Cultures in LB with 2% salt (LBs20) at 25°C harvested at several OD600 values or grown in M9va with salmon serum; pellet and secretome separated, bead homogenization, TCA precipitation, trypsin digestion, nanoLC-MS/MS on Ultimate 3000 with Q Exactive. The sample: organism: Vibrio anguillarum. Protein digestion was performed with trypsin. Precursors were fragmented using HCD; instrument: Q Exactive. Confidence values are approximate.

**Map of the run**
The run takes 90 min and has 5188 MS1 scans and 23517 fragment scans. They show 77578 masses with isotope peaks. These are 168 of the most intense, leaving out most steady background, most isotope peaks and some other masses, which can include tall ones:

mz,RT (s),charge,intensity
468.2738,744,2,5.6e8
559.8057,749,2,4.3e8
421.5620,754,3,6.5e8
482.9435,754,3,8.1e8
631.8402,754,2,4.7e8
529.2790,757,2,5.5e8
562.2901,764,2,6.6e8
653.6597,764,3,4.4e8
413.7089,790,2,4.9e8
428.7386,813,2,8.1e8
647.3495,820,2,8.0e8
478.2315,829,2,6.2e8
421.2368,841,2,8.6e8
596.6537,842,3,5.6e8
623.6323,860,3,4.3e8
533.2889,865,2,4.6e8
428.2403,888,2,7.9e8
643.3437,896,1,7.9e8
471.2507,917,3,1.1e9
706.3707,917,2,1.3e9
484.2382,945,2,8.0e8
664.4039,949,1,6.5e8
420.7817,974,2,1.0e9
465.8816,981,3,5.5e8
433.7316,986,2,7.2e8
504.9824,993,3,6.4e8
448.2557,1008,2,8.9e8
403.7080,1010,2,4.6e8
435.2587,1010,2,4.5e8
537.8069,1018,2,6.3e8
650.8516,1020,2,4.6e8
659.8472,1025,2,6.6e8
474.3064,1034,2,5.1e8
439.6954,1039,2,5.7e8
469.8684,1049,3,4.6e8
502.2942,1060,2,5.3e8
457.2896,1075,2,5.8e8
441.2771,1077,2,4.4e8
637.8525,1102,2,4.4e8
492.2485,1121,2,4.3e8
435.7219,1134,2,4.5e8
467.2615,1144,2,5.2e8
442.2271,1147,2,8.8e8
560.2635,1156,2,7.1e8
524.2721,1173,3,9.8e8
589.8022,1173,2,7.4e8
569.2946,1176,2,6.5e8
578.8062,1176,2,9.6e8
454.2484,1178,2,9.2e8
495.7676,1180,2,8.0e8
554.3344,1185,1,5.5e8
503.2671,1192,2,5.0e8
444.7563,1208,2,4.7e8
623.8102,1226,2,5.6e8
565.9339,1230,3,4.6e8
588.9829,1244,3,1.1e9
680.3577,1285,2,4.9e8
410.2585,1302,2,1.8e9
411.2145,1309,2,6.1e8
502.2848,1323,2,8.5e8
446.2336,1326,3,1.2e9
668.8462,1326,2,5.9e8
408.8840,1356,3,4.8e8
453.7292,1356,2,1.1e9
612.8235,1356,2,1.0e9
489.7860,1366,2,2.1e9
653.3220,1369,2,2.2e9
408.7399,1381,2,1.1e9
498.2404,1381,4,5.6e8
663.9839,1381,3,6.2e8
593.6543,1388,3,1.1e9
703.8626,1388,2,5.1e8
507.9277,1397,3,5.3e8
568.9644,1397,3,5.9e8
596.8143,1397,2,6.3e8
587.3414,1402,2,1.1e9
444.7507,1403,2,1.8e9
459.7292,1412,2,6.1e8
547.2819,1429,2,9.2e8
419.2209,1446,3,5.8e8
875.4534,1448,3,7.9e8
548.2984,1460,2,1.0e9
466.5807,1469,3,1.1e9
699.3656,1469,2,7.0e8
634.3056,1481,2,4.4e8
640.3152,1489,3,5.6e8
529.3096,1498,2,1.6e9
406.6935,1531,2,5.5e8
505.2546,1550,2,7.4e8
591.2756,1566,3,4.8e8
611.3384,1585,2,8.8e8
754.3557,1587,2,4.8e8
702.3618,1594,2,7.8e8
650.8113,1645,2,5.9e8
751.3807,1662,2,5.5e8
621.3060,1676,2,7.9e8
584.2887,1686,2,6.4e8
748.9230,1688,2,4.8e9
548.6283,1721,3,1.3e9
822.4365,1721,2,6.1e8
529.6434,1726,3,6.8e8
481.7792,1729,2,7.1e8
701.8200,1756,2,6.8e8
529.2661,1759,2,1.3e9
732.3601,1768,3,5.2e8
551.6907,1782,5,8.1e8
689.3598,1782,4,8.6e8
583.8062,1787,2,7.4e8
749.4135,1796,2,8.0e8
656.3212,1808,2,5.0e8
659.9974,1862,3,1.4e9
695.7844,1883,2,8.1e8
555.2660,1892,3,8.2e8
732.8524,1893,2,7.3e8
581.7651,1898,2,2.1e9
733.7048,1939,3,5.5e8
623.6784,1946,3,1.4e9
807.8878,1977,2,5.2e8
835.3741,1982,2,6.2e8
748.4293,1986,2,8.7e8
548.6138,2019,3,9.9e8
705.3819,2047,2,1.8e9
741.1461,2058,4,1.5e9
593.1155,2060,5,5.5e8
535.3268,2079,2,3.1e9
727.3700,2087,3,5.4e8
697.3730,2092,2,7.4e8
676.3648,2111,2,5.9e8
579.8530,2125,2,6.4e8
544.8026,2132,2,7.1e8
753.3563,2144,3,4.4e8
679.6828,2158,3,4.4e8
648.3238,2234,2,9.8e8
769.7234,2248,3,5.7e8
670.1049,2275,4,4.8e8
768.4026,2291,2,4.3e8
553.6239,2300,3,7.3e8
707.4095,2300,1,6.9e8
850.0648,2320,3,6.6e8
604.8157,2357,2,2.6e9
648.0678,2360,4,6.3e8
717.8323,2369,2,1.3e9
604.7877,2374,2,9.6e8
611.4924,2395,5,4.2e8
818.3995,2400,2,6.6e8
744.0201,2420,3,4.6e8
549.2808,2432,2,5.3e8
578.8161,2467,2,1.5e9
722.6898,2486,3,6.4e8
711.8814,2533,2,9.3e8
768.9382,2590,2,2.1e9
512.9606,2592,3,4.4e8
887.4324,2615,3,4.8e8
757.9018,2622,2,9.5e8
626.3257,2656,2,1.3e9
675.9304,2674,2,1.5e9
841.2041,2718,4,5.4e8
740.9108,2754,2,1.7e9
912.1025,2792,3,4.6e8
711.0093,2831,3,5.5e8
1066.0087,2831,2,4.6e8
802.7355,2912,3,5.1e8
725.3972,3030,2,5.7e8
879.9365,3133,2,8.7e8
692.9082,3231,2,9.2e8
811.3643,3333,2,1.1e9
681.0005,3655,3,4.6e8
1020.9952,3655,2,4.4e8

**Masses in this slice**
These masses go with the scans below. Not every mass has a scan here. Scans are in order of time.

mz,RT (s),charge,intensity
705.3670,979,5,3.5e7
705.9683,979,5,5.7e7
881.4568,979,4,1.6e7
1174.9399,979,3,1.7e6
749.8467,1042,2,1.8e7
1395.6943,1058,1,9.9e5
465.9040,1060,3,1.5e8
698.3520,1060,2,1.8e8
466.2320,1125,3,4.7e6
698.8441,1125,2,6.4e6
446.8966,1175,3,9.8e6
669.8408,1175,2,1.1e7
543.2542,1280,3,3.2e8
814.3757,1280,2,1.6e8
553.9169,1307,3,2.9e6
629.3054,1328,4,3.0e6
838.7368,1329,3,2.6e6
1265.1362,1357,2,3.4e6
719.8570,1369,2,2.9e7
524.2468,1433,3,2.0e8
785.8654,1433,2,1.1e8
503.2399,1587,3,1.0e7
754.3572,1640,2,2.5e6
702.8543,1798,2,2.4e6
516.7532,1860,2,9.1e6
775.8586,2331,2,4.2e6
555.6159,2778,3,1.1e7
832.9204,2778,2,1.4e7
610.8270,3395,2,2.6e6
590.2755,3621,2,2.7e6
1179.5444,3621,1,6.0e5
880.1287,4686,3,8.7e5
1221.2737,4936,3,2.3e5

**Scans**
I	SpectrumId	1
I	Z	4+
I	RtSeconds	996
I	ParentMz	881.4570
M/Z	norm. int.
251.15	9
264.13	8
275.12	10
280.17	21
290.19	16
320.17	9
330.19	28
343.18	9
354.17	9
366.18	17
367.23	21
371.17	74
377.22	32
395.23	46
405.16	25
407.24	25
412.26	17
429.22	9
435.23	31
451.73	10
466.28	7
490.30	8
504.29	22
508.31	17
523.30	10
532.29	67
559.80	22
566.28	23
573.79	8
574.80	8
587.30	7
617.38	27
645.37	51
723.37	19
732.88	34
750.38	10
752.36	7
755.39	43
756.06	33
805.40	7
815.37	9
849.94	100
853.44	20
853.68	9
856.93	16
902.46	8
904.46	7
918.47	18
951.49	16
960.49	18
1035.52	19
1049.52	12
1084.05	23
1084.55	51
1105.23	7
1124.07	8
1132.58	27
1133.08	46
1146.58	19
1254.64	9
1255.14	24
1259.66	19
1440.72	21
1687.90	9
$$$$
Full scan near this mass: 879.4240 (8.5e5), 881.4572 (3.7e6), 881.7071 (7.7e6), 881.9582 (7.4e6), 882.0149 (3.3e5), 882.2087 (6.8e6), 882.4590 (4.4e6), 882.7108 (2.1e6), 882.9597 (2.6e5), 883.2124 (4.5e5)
Peaks accounted for: 466.28 (y4), 523.30 (y5 +G), 951.49 (y9), 732.88 (y13 2+), 849.94 (y15 2+ +PH), 918.47 (y16 2+ +H), 1035.52 (y18 2+ +PH), 1084.05 (y19 2+ +P), 1132.58 (y20 2+ +P), 755.39 (y20 3+), 1254.64 (y22 2+ +PF), 395.23 (b4), 508.31 (b5 +I), 645.37 (b6 +H), 1259.66 (b11), 1687.90 (b15), 1084.55 (b29 3+), 1124.07 (y20-NH3 2+), 290.19 (b3-H2O), 377.22 (b4-H2O), 490.30 (b5-H2O), 367.23 (a4), 617.38 (a6), 251.15 (int IH), 275.12 (int HH), 371.17 (int PLC[Carbamidomethyl]), 405.16 (int C[Carbamidomethyl]PF), 429.22 (int PPPH), 435.23 (int PSIH), 532.29 (int PPSIH), 566.28 (int PPPHH), 1133.08 (y20 2+ isotope), 1255.14 (y22 2+ isotope)
Call: IPPSIHPLC[Carbamidomethyl]PFPPPHHPHPYPRPHGHGPPPR
Est. probability: 90%

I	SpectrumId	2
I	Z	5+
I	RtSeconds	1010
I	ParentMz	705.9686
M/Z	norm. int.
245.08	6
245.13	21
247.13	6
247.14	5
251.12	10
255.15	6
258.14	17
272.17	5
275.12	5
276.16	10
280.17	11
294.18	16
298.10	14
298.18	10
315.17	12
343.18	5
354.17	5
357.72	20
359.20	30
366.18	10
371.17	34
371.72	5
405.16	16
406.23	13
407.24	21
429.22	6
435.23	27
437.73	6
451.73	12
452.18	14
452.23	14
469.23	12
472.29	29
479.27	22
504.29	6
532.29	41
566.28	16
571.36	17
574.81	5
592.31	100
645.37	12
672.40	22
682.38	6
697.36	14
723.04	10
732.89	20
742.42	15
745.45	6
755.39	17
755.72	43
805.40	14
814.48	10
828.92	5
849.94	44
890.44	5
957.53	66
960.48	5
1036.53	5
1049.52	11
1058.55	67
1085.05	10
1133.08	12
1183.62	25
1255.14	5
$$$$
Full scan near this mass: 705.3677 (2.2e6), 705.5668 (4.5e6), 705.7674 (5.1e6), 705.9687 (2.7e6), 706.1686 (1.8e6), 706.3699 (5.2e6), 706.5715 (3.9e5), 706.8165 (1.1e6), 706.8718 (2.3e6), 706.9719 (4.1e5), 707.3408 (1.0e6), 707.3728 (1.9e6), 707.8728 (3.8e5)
Peaks accounted for: 272.17 (y2 +PR), 732.89 (y13 2+), 849.94 (y15 2+ +PH), 723.04 (y19 3+), 755.39 (y20 3+ +P), 645.37 (b6), 742.42 (b7 +P), 371.72 (b7 2+), 255.15 (y2-NH3), 755.72 (y20 3+ isotope)
Call: IPPSIHPLC[Carbamidomethyl]PFPPPHHPHPYPRPHGHGPPPR isolated at M+3
Est. probability: 60%
Next best: none of these, 40%

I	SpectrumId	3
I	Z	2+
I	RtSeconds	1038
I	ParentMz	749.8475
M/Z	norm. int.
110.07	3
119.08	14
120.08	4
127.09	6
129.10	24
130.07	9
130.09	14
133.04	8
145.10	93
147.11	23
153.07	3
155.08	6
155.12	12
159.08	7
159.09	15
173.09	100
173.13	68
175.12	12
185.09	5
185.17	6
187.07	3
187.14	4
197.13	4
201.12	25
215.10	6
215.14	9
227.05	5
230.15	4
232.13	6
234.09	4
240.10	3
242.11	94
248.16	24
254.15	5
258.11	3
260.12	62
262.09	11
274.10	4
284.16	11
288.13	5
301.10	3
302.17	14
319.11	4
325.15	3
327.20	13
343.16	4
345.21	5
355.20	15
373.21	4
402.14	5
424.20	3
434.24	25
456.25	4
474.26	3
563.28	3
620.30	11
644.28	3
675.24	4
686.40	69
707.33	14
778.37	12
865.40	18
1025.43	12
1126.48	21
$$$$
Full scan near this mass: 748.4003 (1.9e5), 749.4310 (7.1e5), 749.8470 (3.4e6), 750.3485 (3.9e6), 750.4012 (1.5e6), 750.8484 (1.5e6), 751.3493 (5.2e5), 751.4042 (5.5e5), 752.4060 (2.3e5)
Peaks accounted for: 147.11 (y1 +K), 248.16 (y2 +T), 434.24 (y3 +W), 563.28 (y4 +E), 620.30 (y5 +G), 707.33 (y6 +S), 778.37 (y7 +A), 865.40 (y8 +S), 1025.43 (y9 +C[Carbamidomethyl]), 1126.48 (y10 +T), 173.09 (b2 +TA), 260.12 (b3 +S), 373.21 (b4 +I), 474.26 (b5 +T), 129.10 (y1-H2O), 130.09 (y1-NH3), 230.15 (y2-H2O), 424.20 (y8-H2O 2+), 155.08 (b2-H2O), 242.11 (b3-H2O), 355.20 (b4-H2O), 456.25 (b5-H2O), 145.10 (a2), 232.13 (a3), 345.21 (a4), 159.08 (int AS), 173.13 (int SI-CO), 187.07 (int GE), 187.14 (int IT-CO), 197.13 (int IT-H2O), 201.12 (int SI), 215.14 (int IT), 234.09 (int TC[Carbamidomethyl]-CO), 262.09 (int TC[Carbamidomethyl]), 274.10 (int SGE), 284.16 (int SIT-H2O), 288.13 (int WT), 301.10 (int C[Carbamidomethyl]SA-H2O), 302.17 (int SIT), 319.11 (int C[Carbamidomethyl]SA), 133.04 (immonium C(cam)), 159.09 (immonium W)
Call: TASITC[Carbamidomethyl]SASGEWTK
Est. probability: 99%

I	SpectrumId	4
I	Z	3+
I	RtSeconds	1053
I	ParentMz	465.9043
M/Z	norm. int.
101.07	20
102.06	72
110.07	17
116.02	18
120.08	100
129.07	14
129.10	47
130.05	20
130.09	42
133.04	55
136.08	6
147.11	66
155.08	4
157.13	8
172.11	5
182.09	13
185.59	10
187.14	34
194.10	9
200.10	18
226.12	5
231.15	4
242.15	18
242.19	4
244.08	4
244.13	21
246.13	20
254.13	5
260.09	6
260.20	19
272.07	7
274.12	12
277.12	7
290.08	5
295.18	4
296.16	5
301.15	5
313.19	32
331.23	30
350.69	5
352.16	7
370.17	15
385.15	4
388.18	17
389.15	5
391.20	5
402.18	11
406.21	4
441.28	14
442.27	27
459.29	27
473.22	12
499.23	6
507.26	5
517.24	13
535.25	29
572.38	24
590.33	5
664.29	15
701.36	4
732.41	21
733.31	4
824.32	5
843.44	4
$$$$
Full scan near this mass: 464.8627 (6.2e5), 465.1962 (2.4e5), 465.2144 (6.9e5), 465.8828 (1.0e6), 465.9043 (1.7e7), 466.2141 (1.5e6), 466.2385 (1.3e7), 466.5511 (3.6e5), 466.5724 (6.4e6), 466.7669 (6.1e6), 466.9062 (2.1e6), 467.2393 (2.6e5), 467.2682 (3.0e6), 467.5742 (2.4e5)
Peaks accounted for: 147.11 (y1 +K), 260.20 (y2 +I), 331.23 (y3 +A), 459.29 (y4 +Q), 572.38 (y5 +I), 732.41 (y6 +C[Carbamidomethyl]), 244.13 (b2 +KD), 301.15 (b3 +G), 388.18 (b4 +S), 535.25 (b5 +F), 664.29 (b6 +E), 824.32 (b7 +C[Carbamidomethyl]), 129.10 (y1-H2O), 130.09 (y1-NH3), 242.19 (y2-H2O), 441.28 (y4-H2O), 442.27 (y4-NH3), 843.44 (y7-H2O), 226.12 (b2-H2O), 370.17 (b4-H2O), 185.59 (b4-H2O 2+), 517.24 (b5-H2O), 507.26 (a5), 172.11 (int QA-CO), 200.10 (int QA), 242.15 (int IQ), 246.13 (int C[Carbamidomethyl]I-CO), 260.09 (int DGS), 272.07 (int EC[Carbamidomethyl]-H2O), 274.12 (int C[Carbamidomethyl]I), 277.12 (int FE), 290.08 (int EC[Carbamidomethyl]), 313.19 (int IQA), 402.18 (int C[Carbamidomethyl]IQ), 473.22 (int C[Carbamidomethyl]IQA), 101.07 (immonium Q), 102.06 (immonium E), 120.08 (immonium F), 133.04 (immonium C(cam))
Call: KDGSFEC[Carbamidomethyl]IQAIK
Est. probability: 99%

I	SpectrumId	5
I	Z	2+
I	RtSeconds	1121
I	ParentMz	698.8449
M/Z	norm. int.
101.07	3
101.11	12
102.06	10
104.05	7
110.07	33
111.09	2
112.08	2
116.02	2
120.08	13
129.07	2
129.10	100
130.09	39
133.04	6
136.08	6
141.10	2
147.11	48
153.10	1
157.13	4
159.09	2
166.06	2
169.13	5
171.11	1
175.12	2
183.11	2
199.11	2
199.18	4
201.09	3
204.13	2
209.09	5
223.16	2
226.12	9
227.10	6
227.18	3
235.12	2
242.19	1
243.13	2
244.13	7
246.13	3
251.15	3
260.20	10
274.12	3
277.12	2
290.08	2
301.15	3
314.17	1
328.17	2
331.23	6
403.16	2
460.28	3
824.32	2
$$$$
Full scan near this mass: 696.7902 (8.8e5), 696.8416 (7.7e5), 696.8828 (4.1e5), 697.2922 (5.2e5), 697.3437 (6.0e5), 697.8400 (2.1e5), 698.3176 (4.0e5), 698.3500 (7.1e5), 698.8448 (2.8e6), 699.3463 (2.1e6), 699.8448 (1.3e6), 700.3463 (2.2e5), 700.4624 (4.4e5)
Against scan 4, the neutral mass is about 0.98 Da heavier. Recurring here: that scan's b2, b3, b7, y1, y2 and y3. Moved by the same mass: that scan's y4 to 460.28.
Peaks accounted for: 147.11 (y1 +K), 260.20 (y2 +I), 331.23 (y3 +A), 460.28 (y4 +Q[Deamidated]), 244.13 (b2 +KD), 301.15 (b3 +G), 824.32 (b7), 129.10 (y1-H2O), 130.09 (y1-NH3), 242.19 (y2-H2O), 226.12 (b2-H2O), 227.10 (b2-NH3), 101.11 (a1), 314.17 (int IQ[Deamidated]A), 403.16 (int EC[Carbamidomethyl]I), 102.06 (immonium E), 120.08 (immonium F), 133.04 (immonium C(cam))
Call: KDGSFEC[Carbamidomethyl]IQ[Deamidated]AIK
Est. probability: 99%

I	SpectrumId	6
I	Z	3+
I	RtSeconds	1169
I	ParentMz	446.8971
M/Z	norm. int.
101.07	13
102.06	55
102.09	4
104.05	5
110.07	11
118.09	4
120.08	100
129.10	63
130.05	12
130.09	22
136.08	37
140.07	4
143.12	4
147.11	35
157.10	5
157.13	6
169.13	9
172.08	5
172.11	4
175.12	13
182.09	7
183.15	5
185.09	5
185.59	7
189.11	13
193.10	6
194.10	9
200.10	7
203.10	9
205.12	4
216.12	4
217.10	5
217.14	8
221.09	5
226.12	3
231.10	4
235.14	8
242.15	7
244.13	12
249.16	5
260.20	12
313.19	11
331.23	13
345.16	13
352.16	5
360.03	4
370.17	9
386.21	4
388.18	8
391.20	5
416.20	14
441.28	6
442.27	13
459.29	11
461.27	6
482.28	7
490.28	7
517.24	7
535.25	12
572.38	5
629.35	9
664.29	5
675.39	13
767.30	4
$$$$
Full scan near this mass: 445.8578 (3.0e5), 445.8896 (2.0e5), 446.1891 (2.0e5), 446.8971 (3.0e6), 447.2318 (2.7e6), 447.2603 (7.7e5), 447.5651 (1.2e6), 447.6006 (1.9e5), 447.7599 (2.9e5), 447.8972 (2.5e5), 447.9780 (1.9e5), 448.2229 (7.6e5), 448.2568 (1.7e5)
Relative to scan 4, the neutral mass is about 57.02 Da lighter. Recurring here: that scan's b4, b5, b6, y1, y2, y3, y4 and y5. Moved by the same mass: that scan's b7 to 767.30, y6 to 675.39.
Peaks accounted for: 147.11 (y1 +K), 260.20 (y2 +I), 331.23 (y3 +A), 459.29 (y4 +Q), 572.38 (y5 +I), 675.39 (y6 +C), 244.13 (b2 +KD), 388.18 (b4 +GS), 535.25 (b5 +F), 664.29 (b6 +E), 767.30 (b7 +C), 129.10 (y1-H2O), 130.09 (y1-NH3), 441.28 (y4-H2O), 442.27 (y4-NH3), 226.12 (b2-H2O), 370.17 (b4-H2O), 185.59 (b4-H2O 2+), 517.24 (b5-H2O), 313.19 (int IQA), 345.16 (int CIQ), 416.20 (int CIQA), 101.07 (immonium Q), 102.06 (immonium E), 120.08 (immonium F)
Call: KDGSFECIQAIK
Est. probability: 99%

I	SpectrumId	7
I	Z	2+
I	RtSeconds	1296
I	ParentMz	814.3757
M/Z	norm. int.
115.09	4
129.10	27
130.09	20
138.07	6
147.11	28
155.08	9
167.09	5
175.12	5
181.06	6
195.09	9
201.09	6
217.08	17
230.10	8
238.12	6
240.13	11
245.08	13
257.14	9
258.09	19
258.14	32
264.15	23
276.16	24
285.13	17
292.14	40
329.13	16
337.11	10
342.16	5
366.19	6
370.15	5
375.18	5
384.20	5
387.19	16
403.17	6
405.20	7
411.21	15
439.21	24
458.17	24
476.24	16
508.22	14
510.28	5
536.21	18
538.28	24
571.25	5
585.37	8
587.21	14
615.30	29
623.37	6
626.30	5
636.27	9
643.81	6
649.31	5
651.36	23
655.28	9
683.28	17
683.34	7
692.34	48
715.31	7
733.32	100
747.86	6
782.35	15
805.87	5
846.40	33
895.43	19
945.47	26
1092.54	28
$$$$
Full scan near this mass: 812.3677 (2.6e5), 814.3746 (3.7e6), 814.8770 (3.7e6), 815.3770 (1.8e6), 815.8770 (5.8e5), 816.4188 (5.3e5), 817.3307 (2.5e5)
Peaks accounted for: 147.11 (y1 +K), 276.16 (y2 +E), 405.20 (y3 +E), 476.24 (y4 +A), 636.27 (y5 +C[Carbamidomethyl]), 733.32 (y6 +P), 846.40 (y7 +L), 945.47 (y8 +V), 1092.54 (y9 +F), 615.30 (y10 2+ +H), 643.81 (y11 2+ +G), 692.34 (y12 2+ +P), 245.08 (b2 +DE), 536.21 (b5 +PGH), 683.28 (b6 +F), 782.35 (b7 +V), 895.43 (b8 +L), 129.10 (y1-H2O), 130.09 (y1-NH3), 258.14 (y2-H2O), 387.19 (y3-H2O), 715.31 (y6-H2O), 683.34 (y12-H2O 2+), 747.86 (y13-H2O 2+), 439.21 (b8-H2O 2+), 217.08 (a2), 508.22 (a5), 655.28 (a6), 805.87 (p-NH3 2+), 155.08 (int PG), 167.09 (int GH-CO), 195.09 (int GH), 201.09 (int AE), 230.10 (int PC[Carbamidomethyl]-CO), 257.14 (int HF-CO), 258.09 (int PC[Carbamidomethyl]), 285.13 (int HF), 292.14 (int PGH), 329.13 (int PC[Carbamidomethyl]A), 342.16 (int GHF), 384.20 (int HFV), 458.17 (int PC[Carbamidomethyl]AE), 538.28 (int PGHFV), 587.21 (int PC[Carbamidomethyl]AEE), 651.36 (int PGHFVL)
Call: DEPGHFVLPC[Carbamidomethyl]AEEK
Est. probability: 99%

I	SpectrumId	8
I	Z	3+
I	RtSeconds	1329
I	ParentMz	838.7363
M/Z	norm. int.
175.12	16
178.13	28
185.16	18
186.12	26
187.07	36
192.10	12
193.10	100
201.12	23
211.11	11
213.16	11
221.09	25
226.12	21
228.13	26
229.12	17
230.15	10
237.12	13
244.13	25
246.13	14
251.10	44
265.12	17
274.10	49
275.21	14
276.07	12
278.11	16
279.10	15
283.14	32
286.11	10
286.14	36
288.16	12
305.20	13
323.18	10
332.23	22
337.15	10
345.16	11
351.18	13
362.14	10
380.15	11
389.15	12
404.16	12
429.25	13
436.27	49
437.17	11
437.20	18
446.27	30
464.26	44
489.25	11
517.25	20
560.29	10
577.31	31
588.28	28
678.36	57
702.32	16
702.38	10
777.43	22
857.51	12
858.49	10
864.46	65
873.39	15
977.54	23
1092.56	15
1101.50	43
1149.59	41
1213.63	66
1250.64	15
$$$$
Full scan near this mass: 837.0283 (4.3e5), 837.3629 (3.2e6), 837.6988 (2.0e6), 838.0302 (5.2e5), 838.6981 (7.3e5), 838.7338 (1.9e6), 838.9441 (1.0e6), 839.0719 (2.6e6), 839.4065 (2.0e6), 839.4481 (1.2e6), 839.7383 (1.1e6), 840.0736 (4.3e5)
Peaks accounted for: 275.21 (y2 +KK), 332.23 (y3 +G), 446.27 (y4 +N), 577.31 (y5 +M), 678.36 (y6 +T), 777.43 (y7 +V), 864.46 (y8 +S), 977.54 (y9 +L), 1092.56 (y10 +D), 1149.59 (y11 +G), 1250.64 (y12 +T), 244.13 (b2 +KD), 404.16 (b3 +C[Carbamidomethyl]), 517.25 (b4 +L), 588.28 (b5 +A), 702.32 (b6 +N), 873.39 (b8 +NG), 437.20 (b8 2+), 1101.50 (b10 +LD), 429.25 (y4-NH3), 560.29 (y5-NH3), 226.12 (b2-H2O), 489.25 (a4), 274.10 (int TGD), 286.11 (int NNG), 286.14 (int GLD), 288.16 (int SVT), 345.16 (int C[Carbamidomethyl]LA), 362.14 (int DYT-H2O), 380.15 (int DYT), 389.15 (int DC[Carbamidomethyl]L), 437.17 (int DYTG)
Call: KDC[Carbamidomethyl]LANNGLDYTGDLSVTMNGKK
Est. probability: 99%

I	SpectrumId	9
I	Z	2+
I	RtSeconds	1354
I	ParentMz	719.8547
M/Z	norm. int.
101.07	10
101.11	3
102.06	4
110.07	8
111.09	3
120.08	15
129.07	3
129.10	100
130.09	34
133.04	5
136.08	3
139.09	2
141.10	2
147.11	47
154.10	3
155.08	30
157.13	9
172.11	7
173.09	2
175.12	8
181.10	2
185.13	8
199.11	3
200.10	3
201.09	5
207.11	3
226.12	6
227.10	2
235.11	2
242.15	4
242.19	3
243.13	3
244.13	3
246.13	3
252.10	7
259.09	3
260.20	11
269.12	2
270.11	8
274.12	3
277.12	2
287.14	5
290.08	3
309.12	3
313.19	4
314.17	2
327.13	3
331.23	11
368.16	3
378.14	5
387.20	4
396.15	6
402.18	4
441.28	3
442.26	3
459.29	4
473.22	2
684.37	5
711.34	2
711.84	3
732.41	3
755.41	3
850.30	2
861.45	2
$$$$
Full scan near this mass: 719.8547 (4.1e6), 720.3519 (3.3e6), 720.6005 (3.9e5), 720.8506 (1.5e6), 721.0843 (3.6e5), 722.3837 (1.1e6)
Relative to scan 4, the neutral mass is about 43.00 Da heavier. Recurring here: scan 4's y1, y2, y3, y4 and y6. Moved by the same mass: that scan's b2 to 287.14.
Peaks accounted for: 147.11 (y1 +K), 260.20 (y2 +I), 331.23 (y3 +A), 459.29 (y4 +Q), 732.41 (y6 +C[Carbamidomethyl]I), 861.45 (y7 +E), 172.11 (b1 +[Carbamyl]-K), 287.14 (b2 +D), 129.10 (y1-H2O), 130.09 (y1-NH3), 242.19 (y2-H2O), 441.28 (y4-H2O), 442.26 (y4-NH3), 269.12 (b2-H2O), 270.11 (b2-NH3), 327.13 (b3-NH3), 850.30 (b7-NH3), 711.34 (p-NH3 2+), 313.19 (int IQA), 402.18 (int C[Carbamidomethyl]IQ), 473.22 (int C[Carbamidomethyl]IQA), 101.07 (immonium Q), 101.11 (immonium K), 102.06 (immonium E), 120.08 (immonium F), 133.04 (immonium C(cam)), 711.84 (p-NH3 2+ isotope)
Call: [Carbamyl]-KDGSFEC[Carbamidomethyl]IQAIK
Est. probability: 90%

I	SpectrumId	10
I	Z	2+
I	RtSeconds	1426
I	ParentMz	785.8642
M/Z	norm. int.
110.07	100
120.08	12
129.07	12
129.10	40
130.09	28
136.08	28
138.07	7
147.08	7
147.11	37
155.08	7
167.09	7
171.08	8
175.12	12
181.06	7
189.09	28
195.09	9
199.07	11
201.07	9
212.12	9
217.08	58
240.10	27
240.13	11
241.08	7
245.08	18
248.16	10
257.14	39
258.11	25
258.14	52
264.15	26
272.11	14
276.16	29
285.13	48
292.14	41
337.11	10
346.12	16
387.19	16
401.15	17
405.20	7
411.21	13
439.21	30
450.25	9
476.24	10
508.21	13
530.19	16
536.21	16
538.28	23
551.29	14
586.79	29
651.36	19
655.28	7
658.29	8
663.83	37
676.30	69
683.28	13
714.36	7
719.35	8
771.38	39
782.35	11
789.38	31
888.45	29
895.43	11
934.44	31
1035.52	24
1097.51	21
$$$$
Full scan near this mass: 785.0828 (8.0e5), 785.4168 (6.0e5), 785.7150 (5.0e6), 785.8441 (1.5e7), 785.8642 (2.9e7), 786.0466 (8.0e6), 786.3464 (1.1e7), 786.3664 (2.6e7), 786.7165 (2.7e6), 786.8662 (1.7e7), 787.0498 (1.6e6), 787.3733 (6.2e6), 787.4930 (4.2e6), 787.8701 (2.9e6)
Relative to scan 7, the neutral mass is about 57.02 Da lighter. Recurring here: scan 7's b5, b6, b7, b8, y1, y2, y3 and y4. Shifted by that mass, divided by the ion's charge: scan 7's y6 to 676.30, y7 to 789.38, y8 to 888.45, y9 to 1035.52, y10 2+ to 586.79.
Peaks accounted for: 147.11 (y1 +K), 276.16 (y2 +E), 405.20 (y3 +E), 476.24 (y4 +A), 676.30 (y6 +PC), 789.38 (y7 +L), 888.45 (y8 +V), 1035.52 (y9 +F), 586.79 (y10 2+ +H), 663.83 (y12 2+ +PG), 245.08 (b2 +DE), 536.21 (b5 +PGH), 683.28 (b6 +F), 782.35 (b7 +V), 895.43 (b8 +L), 129.10 (y1-H2O), 130.09 (y1-NH3), 258.14 (y2-H2O), 387.19 (y3-H2O), 658.29 (y6-H2O), 771.38 (y7-H2O), 719.35 (y13-H2O 2+), 439.21 (b8-H2O 2+), 217.08 (a2), 508.21 (a5), 655.28 (a6), 155.08 (int PG), 167.09 (int GH-CO), 195.09 (int GH), 201.07 (int PC), 257.14 (int HF-CO), 272.11 (int PCA), 285.13 (int HF), 292.14 (int PGH), 401.15 (int PCAE), 530.19 (int PCAEE), 538.28 (int PGHFV), 651.36 (int PGHFVL), 110.07 (immonium H), 120.08 (immonium F)
Call: DEPGHFVLPCAEEK
Est. probability: 99%

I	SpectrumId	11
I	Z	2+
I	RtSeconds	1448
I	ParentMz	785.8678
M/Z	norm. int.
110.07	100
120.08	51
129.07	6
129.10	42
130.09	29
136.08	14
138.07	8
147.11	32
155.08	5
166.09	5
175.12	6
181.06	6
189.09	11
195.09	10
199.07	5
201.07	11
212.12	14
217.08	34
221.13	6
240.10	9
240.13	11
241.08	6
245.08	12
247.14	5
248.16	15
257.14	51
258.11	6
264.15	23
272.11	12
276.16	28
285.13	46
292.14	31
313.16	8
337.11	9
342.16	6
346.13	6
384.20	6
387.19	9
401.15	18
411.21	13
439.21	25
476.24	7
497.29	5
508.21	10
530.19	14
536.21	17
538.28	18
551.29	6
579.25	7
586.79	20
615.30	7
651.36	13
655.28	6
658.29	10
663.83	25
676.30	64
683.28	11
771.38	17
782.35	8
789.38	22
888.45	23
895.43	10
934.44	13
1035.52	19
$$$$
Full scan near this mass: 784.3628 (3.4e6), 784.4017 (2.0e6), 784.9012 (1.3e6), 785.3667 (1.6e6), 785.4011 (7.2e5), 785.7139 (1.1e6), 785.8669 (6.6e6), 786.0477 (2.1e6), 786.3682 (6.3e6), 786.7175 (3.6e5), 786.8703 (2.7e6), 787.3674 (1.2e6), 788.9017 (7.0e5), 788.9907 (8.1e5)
The same precursor as scan 10 and at about the same time. Shared peaks include scan 10's y2, y4, y6, y7, y8, y9, y10 2+ and y12 2+.
Peaks accounted for: 147.11 (y1 +K), 276.16 (y2 +E), 476.24 (y4 +AE), 579.25 (y5 +C), 676.30 (y6 +P), 789.38 (y7 +L), 888.45 (y8 +V), 1035.52 (y9 +F), 586.79 (y10 2+ +H), 615.30 (y11 2+ +G), 663.83 (y12 2+ +P), 245.08 (b2 +DE), 536.21 (b5 +PGH), 683.28 (b6 +F), 782.35 (b7 +V), 895.43 (b8 +L), 129.10 (y1-H2O), 130.09 (y1-NH3), 387.19 (y3-H2O), 658.29 (y6-H2O), 771.38 (y7-H2O), 439.21 (b8-H2O 2+), 217.08 (a2), 508.21 (a5), 655.28 (a6), 155.08 (int PG), 195.09 (int GH), 201.07 (int PC), 247.14 (int FV), 257.14 (int HF-CO), 272.11 (int PCA), 285.13 (int HF), 292.14 (int PGH), 342.16 (int GHF), 384.20 (int HFV), 401.15 (int PCAE), 497.29 (int HFVL), 530.19 (int PCAEE), 538.28 (int PGHFV), 651.36 (int PGHFVL), 110.07 (immonium H), 120.08 (immonium F)
Call: DEPGHFVLPCAEEK
Est. probability: 99%

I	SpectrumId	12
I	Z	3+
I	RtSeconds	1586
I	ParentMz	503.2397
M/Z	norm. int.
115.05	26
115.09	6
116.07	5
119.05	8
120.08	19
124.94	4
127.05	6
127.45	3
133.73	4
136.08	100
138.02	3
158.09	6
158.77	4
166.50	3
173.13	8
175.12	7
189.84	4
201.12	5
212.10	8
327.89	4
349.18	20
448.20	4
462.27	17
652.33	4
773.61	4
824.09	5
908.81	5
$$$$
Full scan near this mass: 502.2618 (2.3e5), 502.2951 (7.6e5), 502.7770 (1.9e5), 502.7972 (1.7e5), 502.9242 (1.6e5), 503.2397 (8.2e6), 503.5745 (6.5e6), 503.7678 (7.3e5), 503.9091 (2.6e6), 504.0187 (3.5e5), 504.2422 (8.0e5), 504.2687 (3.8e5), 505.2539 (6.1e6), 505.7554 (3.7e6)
Peaks accounted for: 175.12 (y1 +R), 349.18 (y3 +SS), 462.27 (y4 +L), 115.05 (b2 +GG), 158.09 (y1-NH3), 173.13 (int LS-CO), 201.12 (int LS), 212.10 (int PN), 136.08 (immonium Y)
Call: GGDDLDPNYVLSSR
Est. probability: 70%
Next best: none of these, 30%

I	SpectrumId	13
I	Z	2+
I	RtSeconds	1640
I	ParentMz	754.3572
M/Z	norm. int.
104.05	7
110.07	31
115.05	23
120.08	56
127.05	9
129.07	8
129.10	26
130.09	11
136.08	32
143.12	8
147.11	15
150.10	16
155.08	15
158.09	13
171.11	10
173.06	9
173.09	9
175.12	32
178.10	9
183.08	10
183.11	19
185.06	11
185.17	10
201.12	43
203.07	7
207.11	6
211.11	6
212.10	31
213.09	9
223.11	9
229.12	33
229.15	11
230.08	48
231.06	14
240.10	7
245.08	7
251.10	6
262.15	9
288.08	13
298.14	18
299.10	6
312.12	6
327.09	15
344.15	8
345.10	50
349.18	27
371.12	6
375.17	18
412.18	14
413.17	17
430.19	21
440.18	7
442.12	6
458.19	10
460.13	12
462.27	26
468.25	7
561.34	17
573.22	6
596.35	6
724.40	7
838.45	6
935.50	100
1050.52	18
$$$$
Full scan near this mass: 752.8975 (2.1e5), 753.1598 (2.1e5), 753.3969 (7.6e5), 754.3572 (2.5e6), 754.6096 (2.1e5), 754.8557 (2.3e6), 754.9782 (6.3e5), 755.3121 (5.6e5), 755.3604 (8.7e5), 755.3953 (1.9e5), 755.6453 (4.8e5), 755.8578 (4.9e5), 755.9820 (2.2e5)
Peaks accounted for: 175.12 (y1 +R), 262.15 (y2 +S), 349.18 (y3 +S), 462.27 (y4 +L), 561.34 (y5 +V), 724.40 (y6 +Y), 838.45 (y7 +N), 935.50 (y8 +P), 468.25 (y8 2+), 1050.52 (y9 +D), 115.05 (b2 +GG), 230.08 (b3 +D), 345.10 (b4 +D), 458.19 (b5 +L), 573.22 (b6 +D), 158.09 (y1-NH3), 327.09 (b4-H2O), 440.18 (b5-H2O), 430.19 (a5), 173.06 (int GD), 183.11 (int LS-H2O), 201.12 (int LS), 203.07 (int DD-CO), 212.10 (int PN), 213.09 (int DP), 229.12 (int DL), 231.06 (int DD), 288.08 (int GDD), 344.15 (int DDL), 375.17 (int PNY), 136.08 (immonium Y)
Call: GGDDLDPNYVLSSR
Est. probability: 90%
Next best: GGDDLDPNYVISSR, 5%
The sequence fits with Ile and with Leu.

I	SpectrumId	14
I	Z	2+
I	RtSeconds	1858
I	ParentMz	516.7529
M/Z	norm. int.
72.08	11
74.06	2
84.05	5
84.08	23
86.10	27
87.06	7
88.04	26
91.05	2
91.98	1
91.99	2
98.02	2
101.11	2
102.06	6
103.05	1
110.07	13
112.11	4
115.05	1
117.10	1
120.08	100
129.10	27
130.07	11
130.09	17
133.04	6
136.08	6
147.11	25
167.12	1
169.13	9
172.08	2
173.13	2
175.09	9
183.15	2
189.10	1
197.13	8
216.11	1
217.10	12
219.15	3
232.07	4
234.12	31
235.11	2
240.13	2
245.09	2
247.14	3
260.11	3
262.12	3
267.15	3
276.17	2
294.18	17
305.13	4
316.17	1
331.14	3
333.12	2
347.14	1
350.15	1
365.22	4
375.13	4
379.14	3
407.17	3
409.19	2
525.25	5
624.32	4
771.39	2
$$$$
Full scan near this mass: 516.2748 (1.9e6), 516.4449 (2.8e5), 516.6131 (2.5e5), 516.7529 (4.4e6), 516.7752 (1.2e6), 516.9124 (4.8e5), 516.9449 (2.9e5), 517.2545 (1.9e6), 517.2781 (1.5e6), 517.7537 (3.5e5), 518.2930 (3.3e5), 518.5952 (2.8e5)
Peaks accounted for: 147.11 (y1 +K), 294.18 (y2 +F), 365.22 (y3 +A), 525.25 (y4 +C[Carbamidomethyl]), 624.32 (y5 +V), 771.39 (y6 +F), 262.12 (b2 +NF), 409.19 (b3 +F), 129.10 (y1-H2O), 130.09 (y1-NH3), 276.17 (y2-H2O), 245.09 (b2-NH3), 87.06 (a1), 234.12 (a2), 219.15 (int FV-CO), 232.07 (int C[Carbamidomethyl]A), 247.14 (int FV), 260.11 (int VC[Carbamidomethyl]), 331.14 (int VC[Carbamidomethyl]A), 379.14 (int C[Carbamidomethyl]AF), 407.17 (int FVC[Carbamidomethyl]), 72.08 (immonium V), 84.08 (immonium K-NH3), 101.11 (immonium K), 120.08 (immonium F), 133.04 (immonium C(cam))
Call: NFFVC[Carbamidomethyl]AFK
Est. probability: 99%

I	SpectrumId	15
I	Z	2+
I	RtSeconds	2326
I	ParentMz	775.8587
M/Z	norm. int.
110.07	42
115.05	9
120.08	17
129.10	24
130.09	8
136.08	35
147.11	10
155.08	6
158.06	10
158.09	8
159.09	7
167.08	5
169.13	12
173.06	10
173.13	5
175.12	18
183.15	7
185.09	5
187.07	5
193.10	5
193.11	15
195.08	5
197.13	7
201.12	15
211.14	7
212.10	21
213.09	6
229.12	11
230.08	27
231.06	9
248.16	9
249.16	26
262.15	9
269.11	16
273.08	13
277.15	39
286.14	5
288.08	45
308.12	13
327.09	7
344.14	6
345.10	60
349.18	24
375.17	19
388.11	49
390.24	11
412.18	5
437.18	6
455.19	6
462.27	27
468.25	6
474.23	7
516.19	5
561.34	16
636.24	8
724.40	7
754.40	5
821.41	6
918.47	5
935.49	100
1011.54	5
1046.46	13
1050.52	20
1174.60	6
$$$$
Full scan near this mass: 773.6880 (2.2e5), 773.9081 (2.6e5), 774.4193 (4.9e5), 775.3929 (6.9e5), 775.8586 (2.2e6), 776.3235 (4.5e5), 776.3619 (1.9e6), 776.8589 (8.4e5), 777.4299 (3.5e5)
Relative to scan 13, the neutral mass is about 43.00 Da heavier. Recurring here: that scan's y2, y3, y4, y5, y6, y8, y8 2+ and y9. Moved by the same mass: scan 13's b2 to 158.06, b3 to 273.08, b4 to 388.11.
Peaks accounted for: 175.12 (y1 +R), 262.15 (y2 +S), 349.18 (y3 +S), 462.27 (y4 +L), 561.34 (y5 +V), 724.40 (y6 +Y), 935.49 (y8 +PN), 468.25 (y8 2+), 1050.52 (y9 +D), 158.06 (b2 +[Carbamyl]-GG), 273.08 (b3 +D), 388.11 (b4 +D), 158.09 (y1-NH3), 821.41 (y7-NH3), 918.47 (y8-NH3), 288.08 (int GDD), 344.14 (int DDL), 375.17 (int PNY), 474.23 (int PNYV), 136.08 (immonium Y)
Call: [Carbamyl]-GGDDLDPNYVLSSR
Est. probability: 85%
Next best: none of these, 15%

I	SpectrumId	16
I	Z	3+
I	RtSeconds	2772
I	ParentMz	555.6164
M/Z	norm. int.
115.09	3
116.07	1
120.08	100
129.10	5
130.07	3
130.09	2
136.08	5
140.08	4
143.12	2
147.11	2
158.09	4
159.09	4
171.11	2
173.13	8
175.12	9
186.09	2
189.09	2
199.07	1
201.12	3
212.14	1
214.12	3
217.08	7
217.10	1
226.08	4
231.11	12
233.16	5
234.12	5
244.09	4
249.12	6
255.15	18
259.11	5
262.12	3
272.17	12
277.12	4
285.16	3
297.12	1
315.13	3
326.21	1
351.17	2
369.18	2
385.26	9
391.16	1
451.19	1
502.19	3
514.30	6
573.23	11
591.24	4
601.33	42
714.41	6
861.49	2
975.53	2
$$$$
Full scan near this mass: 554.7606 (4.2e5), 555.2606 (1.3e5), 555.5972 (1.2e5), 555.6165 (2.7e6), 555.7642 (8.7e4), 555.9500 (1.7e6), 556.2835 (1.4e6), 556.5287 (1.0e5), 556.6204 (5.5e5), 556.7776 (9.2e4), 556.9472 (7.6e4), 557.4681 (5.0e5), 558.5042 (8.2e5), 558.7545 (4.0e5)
Peaks accounted for: 175.12 (y1 +R), 272.17 (y2 +P), 385.26 (y3 +I), 514.30 (y4 +E), 601.33 (y5 +S), 714.41 (y6 +I), 861.49 (y7 +F), 975.53 (y8 +N), 277.12 (b2 +EF), 591.24 (b5 +ENA), 158.09 (y1-NH3), 255.15 (y2-NH3), 259.11 (b2-H2O), 502.19 (b4-H2O), 573.23 (b5-H2O), 249.12 (a2), 143.12 (int AV-CO), 171.11 (int AV), 173.13 (int IS-CO), 186.09 (int NA), 189.09 (int SE-CO), 199.07 (int SE-H2O), 201.12 (int IS), 214.12 (int VN), 217.08 (int SE), 226.08 (int EN-H2O), 234.12 (int NF-CO), 244.09 (int EN), 262.12 (int NF), 285.16 (int NAV), 297.12 (int ENA-H2O), 315.13 (int ENA), 391.16 (int FEN), 120.08 (immonium F)
Call: EFENAVNFISEIPR
Est. probability: 99%

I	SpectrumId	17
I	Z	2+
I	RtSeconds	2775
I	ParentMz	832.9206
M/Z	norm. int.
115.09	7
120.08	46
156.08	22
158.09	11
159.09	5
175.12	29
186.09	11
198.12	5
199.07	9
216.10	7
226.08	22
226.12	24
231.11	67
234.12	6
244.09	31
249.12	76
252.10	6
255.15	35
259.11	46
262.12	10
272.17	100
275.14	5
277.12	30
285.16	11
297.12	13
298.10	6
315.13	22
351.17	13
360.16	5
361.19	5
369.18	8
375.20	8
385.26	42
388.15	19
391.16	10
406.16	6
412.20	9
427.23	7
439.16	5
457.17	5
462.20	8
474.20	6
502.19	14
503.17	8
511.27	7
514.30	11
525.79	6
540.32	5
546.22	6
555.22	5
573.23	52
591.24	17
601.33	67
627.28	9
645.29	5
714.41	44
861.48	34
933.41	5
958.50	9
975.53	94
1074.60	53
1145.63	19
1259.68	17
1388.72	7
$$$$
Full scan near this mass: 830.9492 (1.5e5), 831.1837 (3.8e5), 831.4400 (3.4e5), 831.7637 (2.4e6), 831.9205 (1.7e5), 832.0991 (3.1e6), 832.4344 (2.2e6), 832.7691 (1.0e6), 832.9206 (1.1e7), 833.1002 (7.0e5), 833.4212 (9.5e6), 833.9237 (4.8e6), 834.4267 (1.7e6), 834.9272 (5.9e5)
The same neutral mass as scan 16, in a different charge state and at about the same time. The peaks in common include scan 16's y1, y2, y3, y4, y5, y6, y7 and y8.
Peaks accounted for: 175.12 (y1 +R), 272.17 (y2 +P), 385.26 (y3 +I), 514.30 (y4 +E), 601.33 (y5 +S), 714.41 (y6 +I), 861.48 (y7 +F), 975.53 (y8 +N), 1074.60 (y9 +V), 1145.63 (y10 +A), 1259.68 (y11 +N), 1388.72 (y12 +E), 277.12 (b2 +EF), 406.16 (b3 +E), 591.24 (b5 +NA), 158.09 (y1-NH3), 255.15 (y2-NH3), 958.50 (y8-NH3), 259.11 (b2-H2O), 388.15 (b3-H2O), 502.19 (b4-H2O), 503.17 (b4-NH3), 573.23 (b5-H2O), 933.41 (b8-H2O), 249.12 (a2), 186.09 (int NA), 216.10 (int EN-CO), 226.08 (int EN-H2O), 234.12 (int NF-CO), 244.09 (int EN), 262.12 (int NF), 285.16 (int NAV), 297.12 (int ENA-H2O), 315.13 (int ENA), 361.19 (int VNF), 375.20 (int NFI), 391.16 (int FEN), 462.20 (int FENA), 120.08 (immonium F)
Call: EFENAVNFISEIPR
Est. probability: 99%

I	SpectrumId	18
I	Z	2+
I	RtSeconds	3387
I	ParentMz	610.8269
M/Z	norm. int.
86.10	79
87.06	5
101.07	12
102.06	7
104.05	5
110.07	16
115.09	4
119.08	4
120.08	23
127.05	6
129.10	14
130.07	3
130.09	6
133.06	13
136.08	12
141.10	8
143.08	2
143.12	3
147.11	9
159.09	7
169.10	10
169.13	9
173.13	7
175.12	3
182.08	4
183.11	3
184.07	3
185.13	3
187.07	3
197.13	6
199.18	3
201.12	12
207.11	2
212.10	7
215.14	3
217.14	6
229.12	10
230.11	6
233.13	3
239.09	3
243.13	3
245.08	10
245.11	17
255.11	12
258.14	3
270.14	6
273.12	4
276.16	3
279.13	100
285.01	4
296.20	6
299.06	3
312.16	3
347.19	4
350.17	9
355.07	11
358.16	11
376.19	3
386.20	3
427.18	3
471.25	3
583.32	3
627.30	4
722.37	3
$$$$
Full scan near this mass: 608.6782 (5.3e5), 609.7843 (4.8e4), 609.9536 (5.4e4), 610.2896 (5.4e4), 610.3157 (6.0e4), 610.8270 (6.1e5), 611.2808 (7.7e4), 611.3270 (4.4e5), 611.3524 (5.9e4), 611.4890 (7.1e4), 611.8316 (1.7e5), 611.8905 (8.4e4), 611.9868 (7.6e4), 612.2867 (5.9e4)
Peaks accounted for: 182.08 (y1 +Y), 279.13 (y2 +P), 350.17 (y3 +A), 229.12 (b2 +ID), 358.16 (b3 +E), 471.25 (b4 +L), 627.30 (b6-H2O), 201.12 (a2), 141.10 (int AP-CO), 169.10 (int AP), 185.13 (int IA), 215.14 (int EL-CO), 243.13 (int EL), 245.08 (int DE), 86.10 (immonium L/I), 102.06 (immonium E), 136.08 (immonium Y)
Call: IDELSSLIAPY
Est. probability: 99%

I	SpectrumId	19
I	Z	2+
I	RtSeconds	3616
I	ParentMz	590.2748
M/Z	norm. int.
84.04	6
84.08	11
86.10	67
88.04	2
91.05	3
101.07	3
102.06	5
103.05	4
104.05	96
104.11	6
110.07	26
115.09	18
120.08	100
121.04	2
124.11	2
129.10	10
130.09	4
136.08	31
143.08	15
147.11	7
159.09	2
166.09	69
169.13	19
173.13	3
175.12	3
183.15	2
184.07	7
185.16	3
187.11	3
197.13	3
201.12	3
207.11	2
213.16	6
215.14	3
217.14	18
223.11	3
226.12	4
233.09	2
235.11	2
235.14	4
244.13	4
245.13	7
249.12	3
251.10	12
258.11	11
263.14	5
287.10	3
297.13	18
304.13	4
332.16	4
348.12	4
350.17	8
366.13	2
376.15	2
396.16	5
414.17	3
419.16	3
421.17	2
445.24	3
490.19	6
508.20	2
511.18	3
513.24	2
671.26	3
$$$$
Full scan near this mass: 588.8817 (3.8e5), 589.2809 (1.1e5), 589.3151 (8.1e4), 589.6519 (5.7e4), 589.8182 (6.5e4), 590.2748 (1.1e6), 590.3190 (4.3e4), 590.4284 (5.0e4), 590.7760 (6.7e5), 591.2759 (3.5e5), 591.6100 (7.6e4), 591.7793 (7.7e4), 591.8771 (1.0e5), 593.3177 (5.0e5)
Peaks accounted for: 166.09 (y1 +F), 297.13 (y2 +M), 143.08 (b2 +AA), 258.11 (b3 +D), 421.17 (b4 +Y), 508.20 (b5 +S), 671.26 (b6 +Y), 490.19 (b5-H2O), 115.09 (a2), 185.16 (int VL-CO), 213.16 (int VL), 217.14 (int LM-CO), 223.11 (int YS-CO), 233.09 (int YS-H2O), 235.14 (int YV-CO), 245.13 (int LM), 251.10 (int YS), 263.14 (int YV), 332.16 (int SYV-H2O), 348.12 (int DYS-H2O), 350.17 (int SYV), 366.13 (int DYS), 396.16 (int YSY-H2O), 414.17 (int YSY), 513.24 (int YSYV), 86.10 (immonium L/I), 88.04 (immonium D), 104.05 (immonium M), 120.08 (immonium F), 136.08 (immonium Y)
Call: AADYSYVLMF
Est. probability: 99%

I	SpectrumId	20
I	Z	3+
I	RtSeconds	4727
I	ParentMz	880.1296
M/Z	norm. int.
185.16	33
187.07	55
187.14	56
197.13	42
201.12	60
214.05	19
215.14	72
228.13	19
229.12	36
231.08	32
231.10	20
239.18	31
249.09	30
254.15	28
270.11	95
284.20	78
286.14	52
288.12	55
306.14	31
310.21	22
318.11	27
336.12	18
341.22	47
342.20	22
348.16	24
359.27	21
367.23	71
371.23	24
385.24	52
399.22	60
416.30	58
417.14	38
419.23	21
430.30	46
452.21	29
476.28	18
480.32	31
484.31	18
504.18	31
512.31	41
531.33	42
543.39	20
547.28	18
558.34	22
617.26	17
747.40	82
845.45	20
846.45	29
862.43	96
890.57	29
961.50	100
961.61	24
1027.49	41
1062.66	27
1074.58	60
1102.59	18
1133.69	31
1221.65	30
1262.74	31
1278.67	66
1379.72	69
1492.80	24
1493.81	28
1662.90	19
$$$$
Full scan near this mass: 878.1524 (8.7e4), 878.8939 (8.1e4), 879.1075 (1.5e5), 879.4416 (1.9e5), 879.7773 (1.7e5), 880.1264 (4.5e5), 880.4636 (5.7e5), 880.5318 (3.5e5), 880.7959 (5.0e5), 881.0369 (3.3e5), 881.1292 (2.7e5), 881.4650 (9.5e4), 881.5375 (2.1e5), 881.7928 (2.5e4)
Peaks accounted for: 416.30 (y3 +LKR), 531.33 (y4 +D), 747.40 (y6 +TD), 862.43 (y7 +D), 961.50 (y8 +V), 1074.58 (y9 +I), 1221.65 (y10 +F), 1278.67 (y11 +G), 1379.72 (y12 +T), 1492.80 (y13 +L), 1662.90 (y15 +GL), 187.07 (b2 +DA), 288.12 (b3 +T), 270.11 (b3-H2O), 417.14 (b4-H2O), 504.18 (b5-H2O), 617.26 (b6-H2O), 284.20 (int IGL), 286.14 (int DIG), 306.14 (int TGF), 318.11 (int TM[Oxidation]S-H2O), 336.12 (int TM[Oxidation]S), 342.20 (int ILD), 348.16 (int M[Oxidation]SI), 385.24 (int GLLT), 399.22 (int LDIG), 419.23 (int LTGF), 1493.81 (y13 isotope)
Call: DATM[Oxidation]SILDIGLLTGFIVDTDDLKR
Est. probability: 99%

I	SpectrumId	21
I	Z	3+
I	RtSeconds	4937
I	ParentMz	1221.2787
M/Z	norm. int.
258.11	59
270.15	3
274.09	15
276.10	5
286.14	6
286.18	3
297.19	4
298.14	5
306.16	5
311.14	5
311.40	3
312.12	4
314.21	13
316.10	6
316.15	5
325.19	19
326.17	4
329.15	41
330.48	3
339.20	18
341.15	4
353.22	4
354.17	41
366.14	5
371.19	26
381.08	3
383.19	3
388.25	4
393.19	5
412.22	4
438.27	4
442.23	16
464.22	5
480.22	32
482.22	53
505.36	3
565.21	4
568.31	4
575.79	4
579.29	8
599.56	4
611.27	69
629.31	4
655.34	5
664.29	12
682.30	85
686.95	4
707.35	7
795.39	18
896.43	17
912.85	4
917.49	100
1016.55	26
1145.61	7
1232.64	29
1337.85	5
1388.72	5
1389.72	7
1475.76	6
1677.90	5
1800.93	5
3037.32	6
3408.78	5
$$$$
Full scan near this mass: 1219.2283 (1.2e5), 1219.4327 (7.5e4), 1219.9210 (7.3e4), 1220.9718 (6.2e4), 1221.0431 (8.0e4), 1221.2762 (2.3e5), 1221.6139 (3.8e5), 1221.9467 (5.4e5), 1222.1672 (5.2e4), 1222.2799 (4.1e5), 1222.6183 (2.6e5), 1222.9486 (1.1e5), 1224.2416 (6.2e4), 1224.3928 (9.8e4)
Peaks accounted for: 306.16 (y2 +MR), 393.19 (y3 +S), 480.22 (y4 +S), 579.29 (y5 +V), 707.35 (y6 +Q), 917.49 (y8 +PL), 1016.55 (y9 +V), 1145.61 (y10 +E), 1232.64 (y11 +S), 1388.72 (y13 +GV), 1475.76 (y14 +S), 354.17 (b3 +[Gln->pyro-Glu]-QEL), 482.22 (b4 +Q), 611.27 (b5 +E), 682.30 (b6 +A), 795.39 (b7 +L), 896.43 (b8 +T), 464.22 (b4-H2O), 664.29 (b6-H2O), 326.17 (a3), 258.11 (int QE), 276.10 (int SMG), 286.18 (int ALT), 298.14 (int VSE-H2O), 311.14 (int QEA-H2O), 316.15 (int VSE), 325.19 (int PNL), 329.15 (int QEA), 339.20 (int PLQ), 371.19 (int ELQ), 412.22 (int SPNL), 438.27 (int VPLQ), 442.23 (int LQEA), 568.31 (int PNLSGV), 1389.72 (y13 isotope)
Call: [Gln->pyro-Glu]-QELQEALTSMGLGSLFSSPNLSGVSEVPLQVSSMR
Est. probability: 99%

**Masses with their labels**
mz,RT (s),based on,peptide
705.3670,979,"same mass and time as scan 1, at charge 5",IPPSIHPLC[Carbamidomethyl]PFPPPHHPHPYPRPHGHGPPPR
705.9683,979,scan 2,IPPSIHPLC[Carbamidomethyl]PFPPPHHPHPYPRPHGHGPPPR isolated at M+3 (uncertain)
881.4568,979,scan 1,IPPSIHPLC[Carbamidomethyl]PFPPPHHPHPYPRPHGHGPPPR
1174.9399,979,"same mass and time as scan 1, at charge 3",IPPSIHPLC[Carbamidomethyl]PFPPPHHPHPYPRPHGHGPPPR
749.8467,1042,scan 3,TASITC[Carbamidomethyl]SASGEWTK
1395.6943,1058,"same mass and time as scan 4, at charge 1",KDGSFEC[Carbamidomethyl]IQAIK
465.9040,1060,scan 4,KDGSFEC[Carbamidomethyl]IQAIK
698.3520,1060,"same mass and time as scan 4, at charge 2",KDGSFEC[Carbamidomethyl]IQAIK
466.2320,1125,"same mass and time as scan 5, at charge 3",KDGSFEC[Carbamidomethyl]IQ[Deamidated]AIK
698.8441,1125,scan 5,KDGSFEC[Carbamidomethyl]IQ[Deamidated]AIK
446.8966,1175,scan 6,KDGSFECIQAIK
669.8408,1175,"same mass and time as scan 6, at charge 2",KDGSFECIQAIK
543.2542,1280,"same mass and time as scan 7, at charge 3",DEPGHFVLPC[Carbamidomethyl]AEEK
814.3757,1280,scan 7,DEPGHFVLPC[Carbamidomethyl]AEEK
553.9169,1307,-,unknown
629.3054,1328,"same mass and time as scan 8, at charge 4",KDC[Carbamidomethyl]LANNGLDYTGDLSVTMNGKK
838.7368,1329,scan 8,KDC[Carbamidomethyl]LANNGLDYTGDLSVTMNGKK
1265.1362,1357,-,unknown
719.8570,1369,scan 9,[Carbamyl]-KDGSFEC[Carbamidomethyl]IQAIK
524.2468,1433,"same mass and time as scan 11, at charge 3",DEPGHFVLPCAEEK
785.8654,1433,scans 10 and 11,DEPGHFVLPCAEEK
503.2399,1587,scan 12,GGDDLDPNYVLSSR (uncertain)
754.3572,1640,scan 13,GGDDLDPNYVLSSR
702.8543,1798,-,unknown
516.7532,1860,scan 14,NFFVC[Carbamidomethyl]AFK
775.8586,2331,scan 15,[Carbamyl]-GGDDLDPNYVLSSR
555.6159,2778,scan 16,EFENAVNFISEIPR
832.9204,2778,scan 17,EFENAVNFISEIPR
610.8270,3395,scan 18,IDELSSLIAPY
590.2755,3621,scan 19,AADYSYVLMF
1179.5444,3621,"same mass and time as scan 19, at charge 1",AADYSYVLMF
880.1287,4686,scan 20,DATM[Oxidation]SILDIGLLTGFIVDTDDLKR
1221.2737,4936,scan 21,[Gln->pyro-Glu]-QELQEALTSMGLGSLFSSPNLSGVSEVPLQVSSMR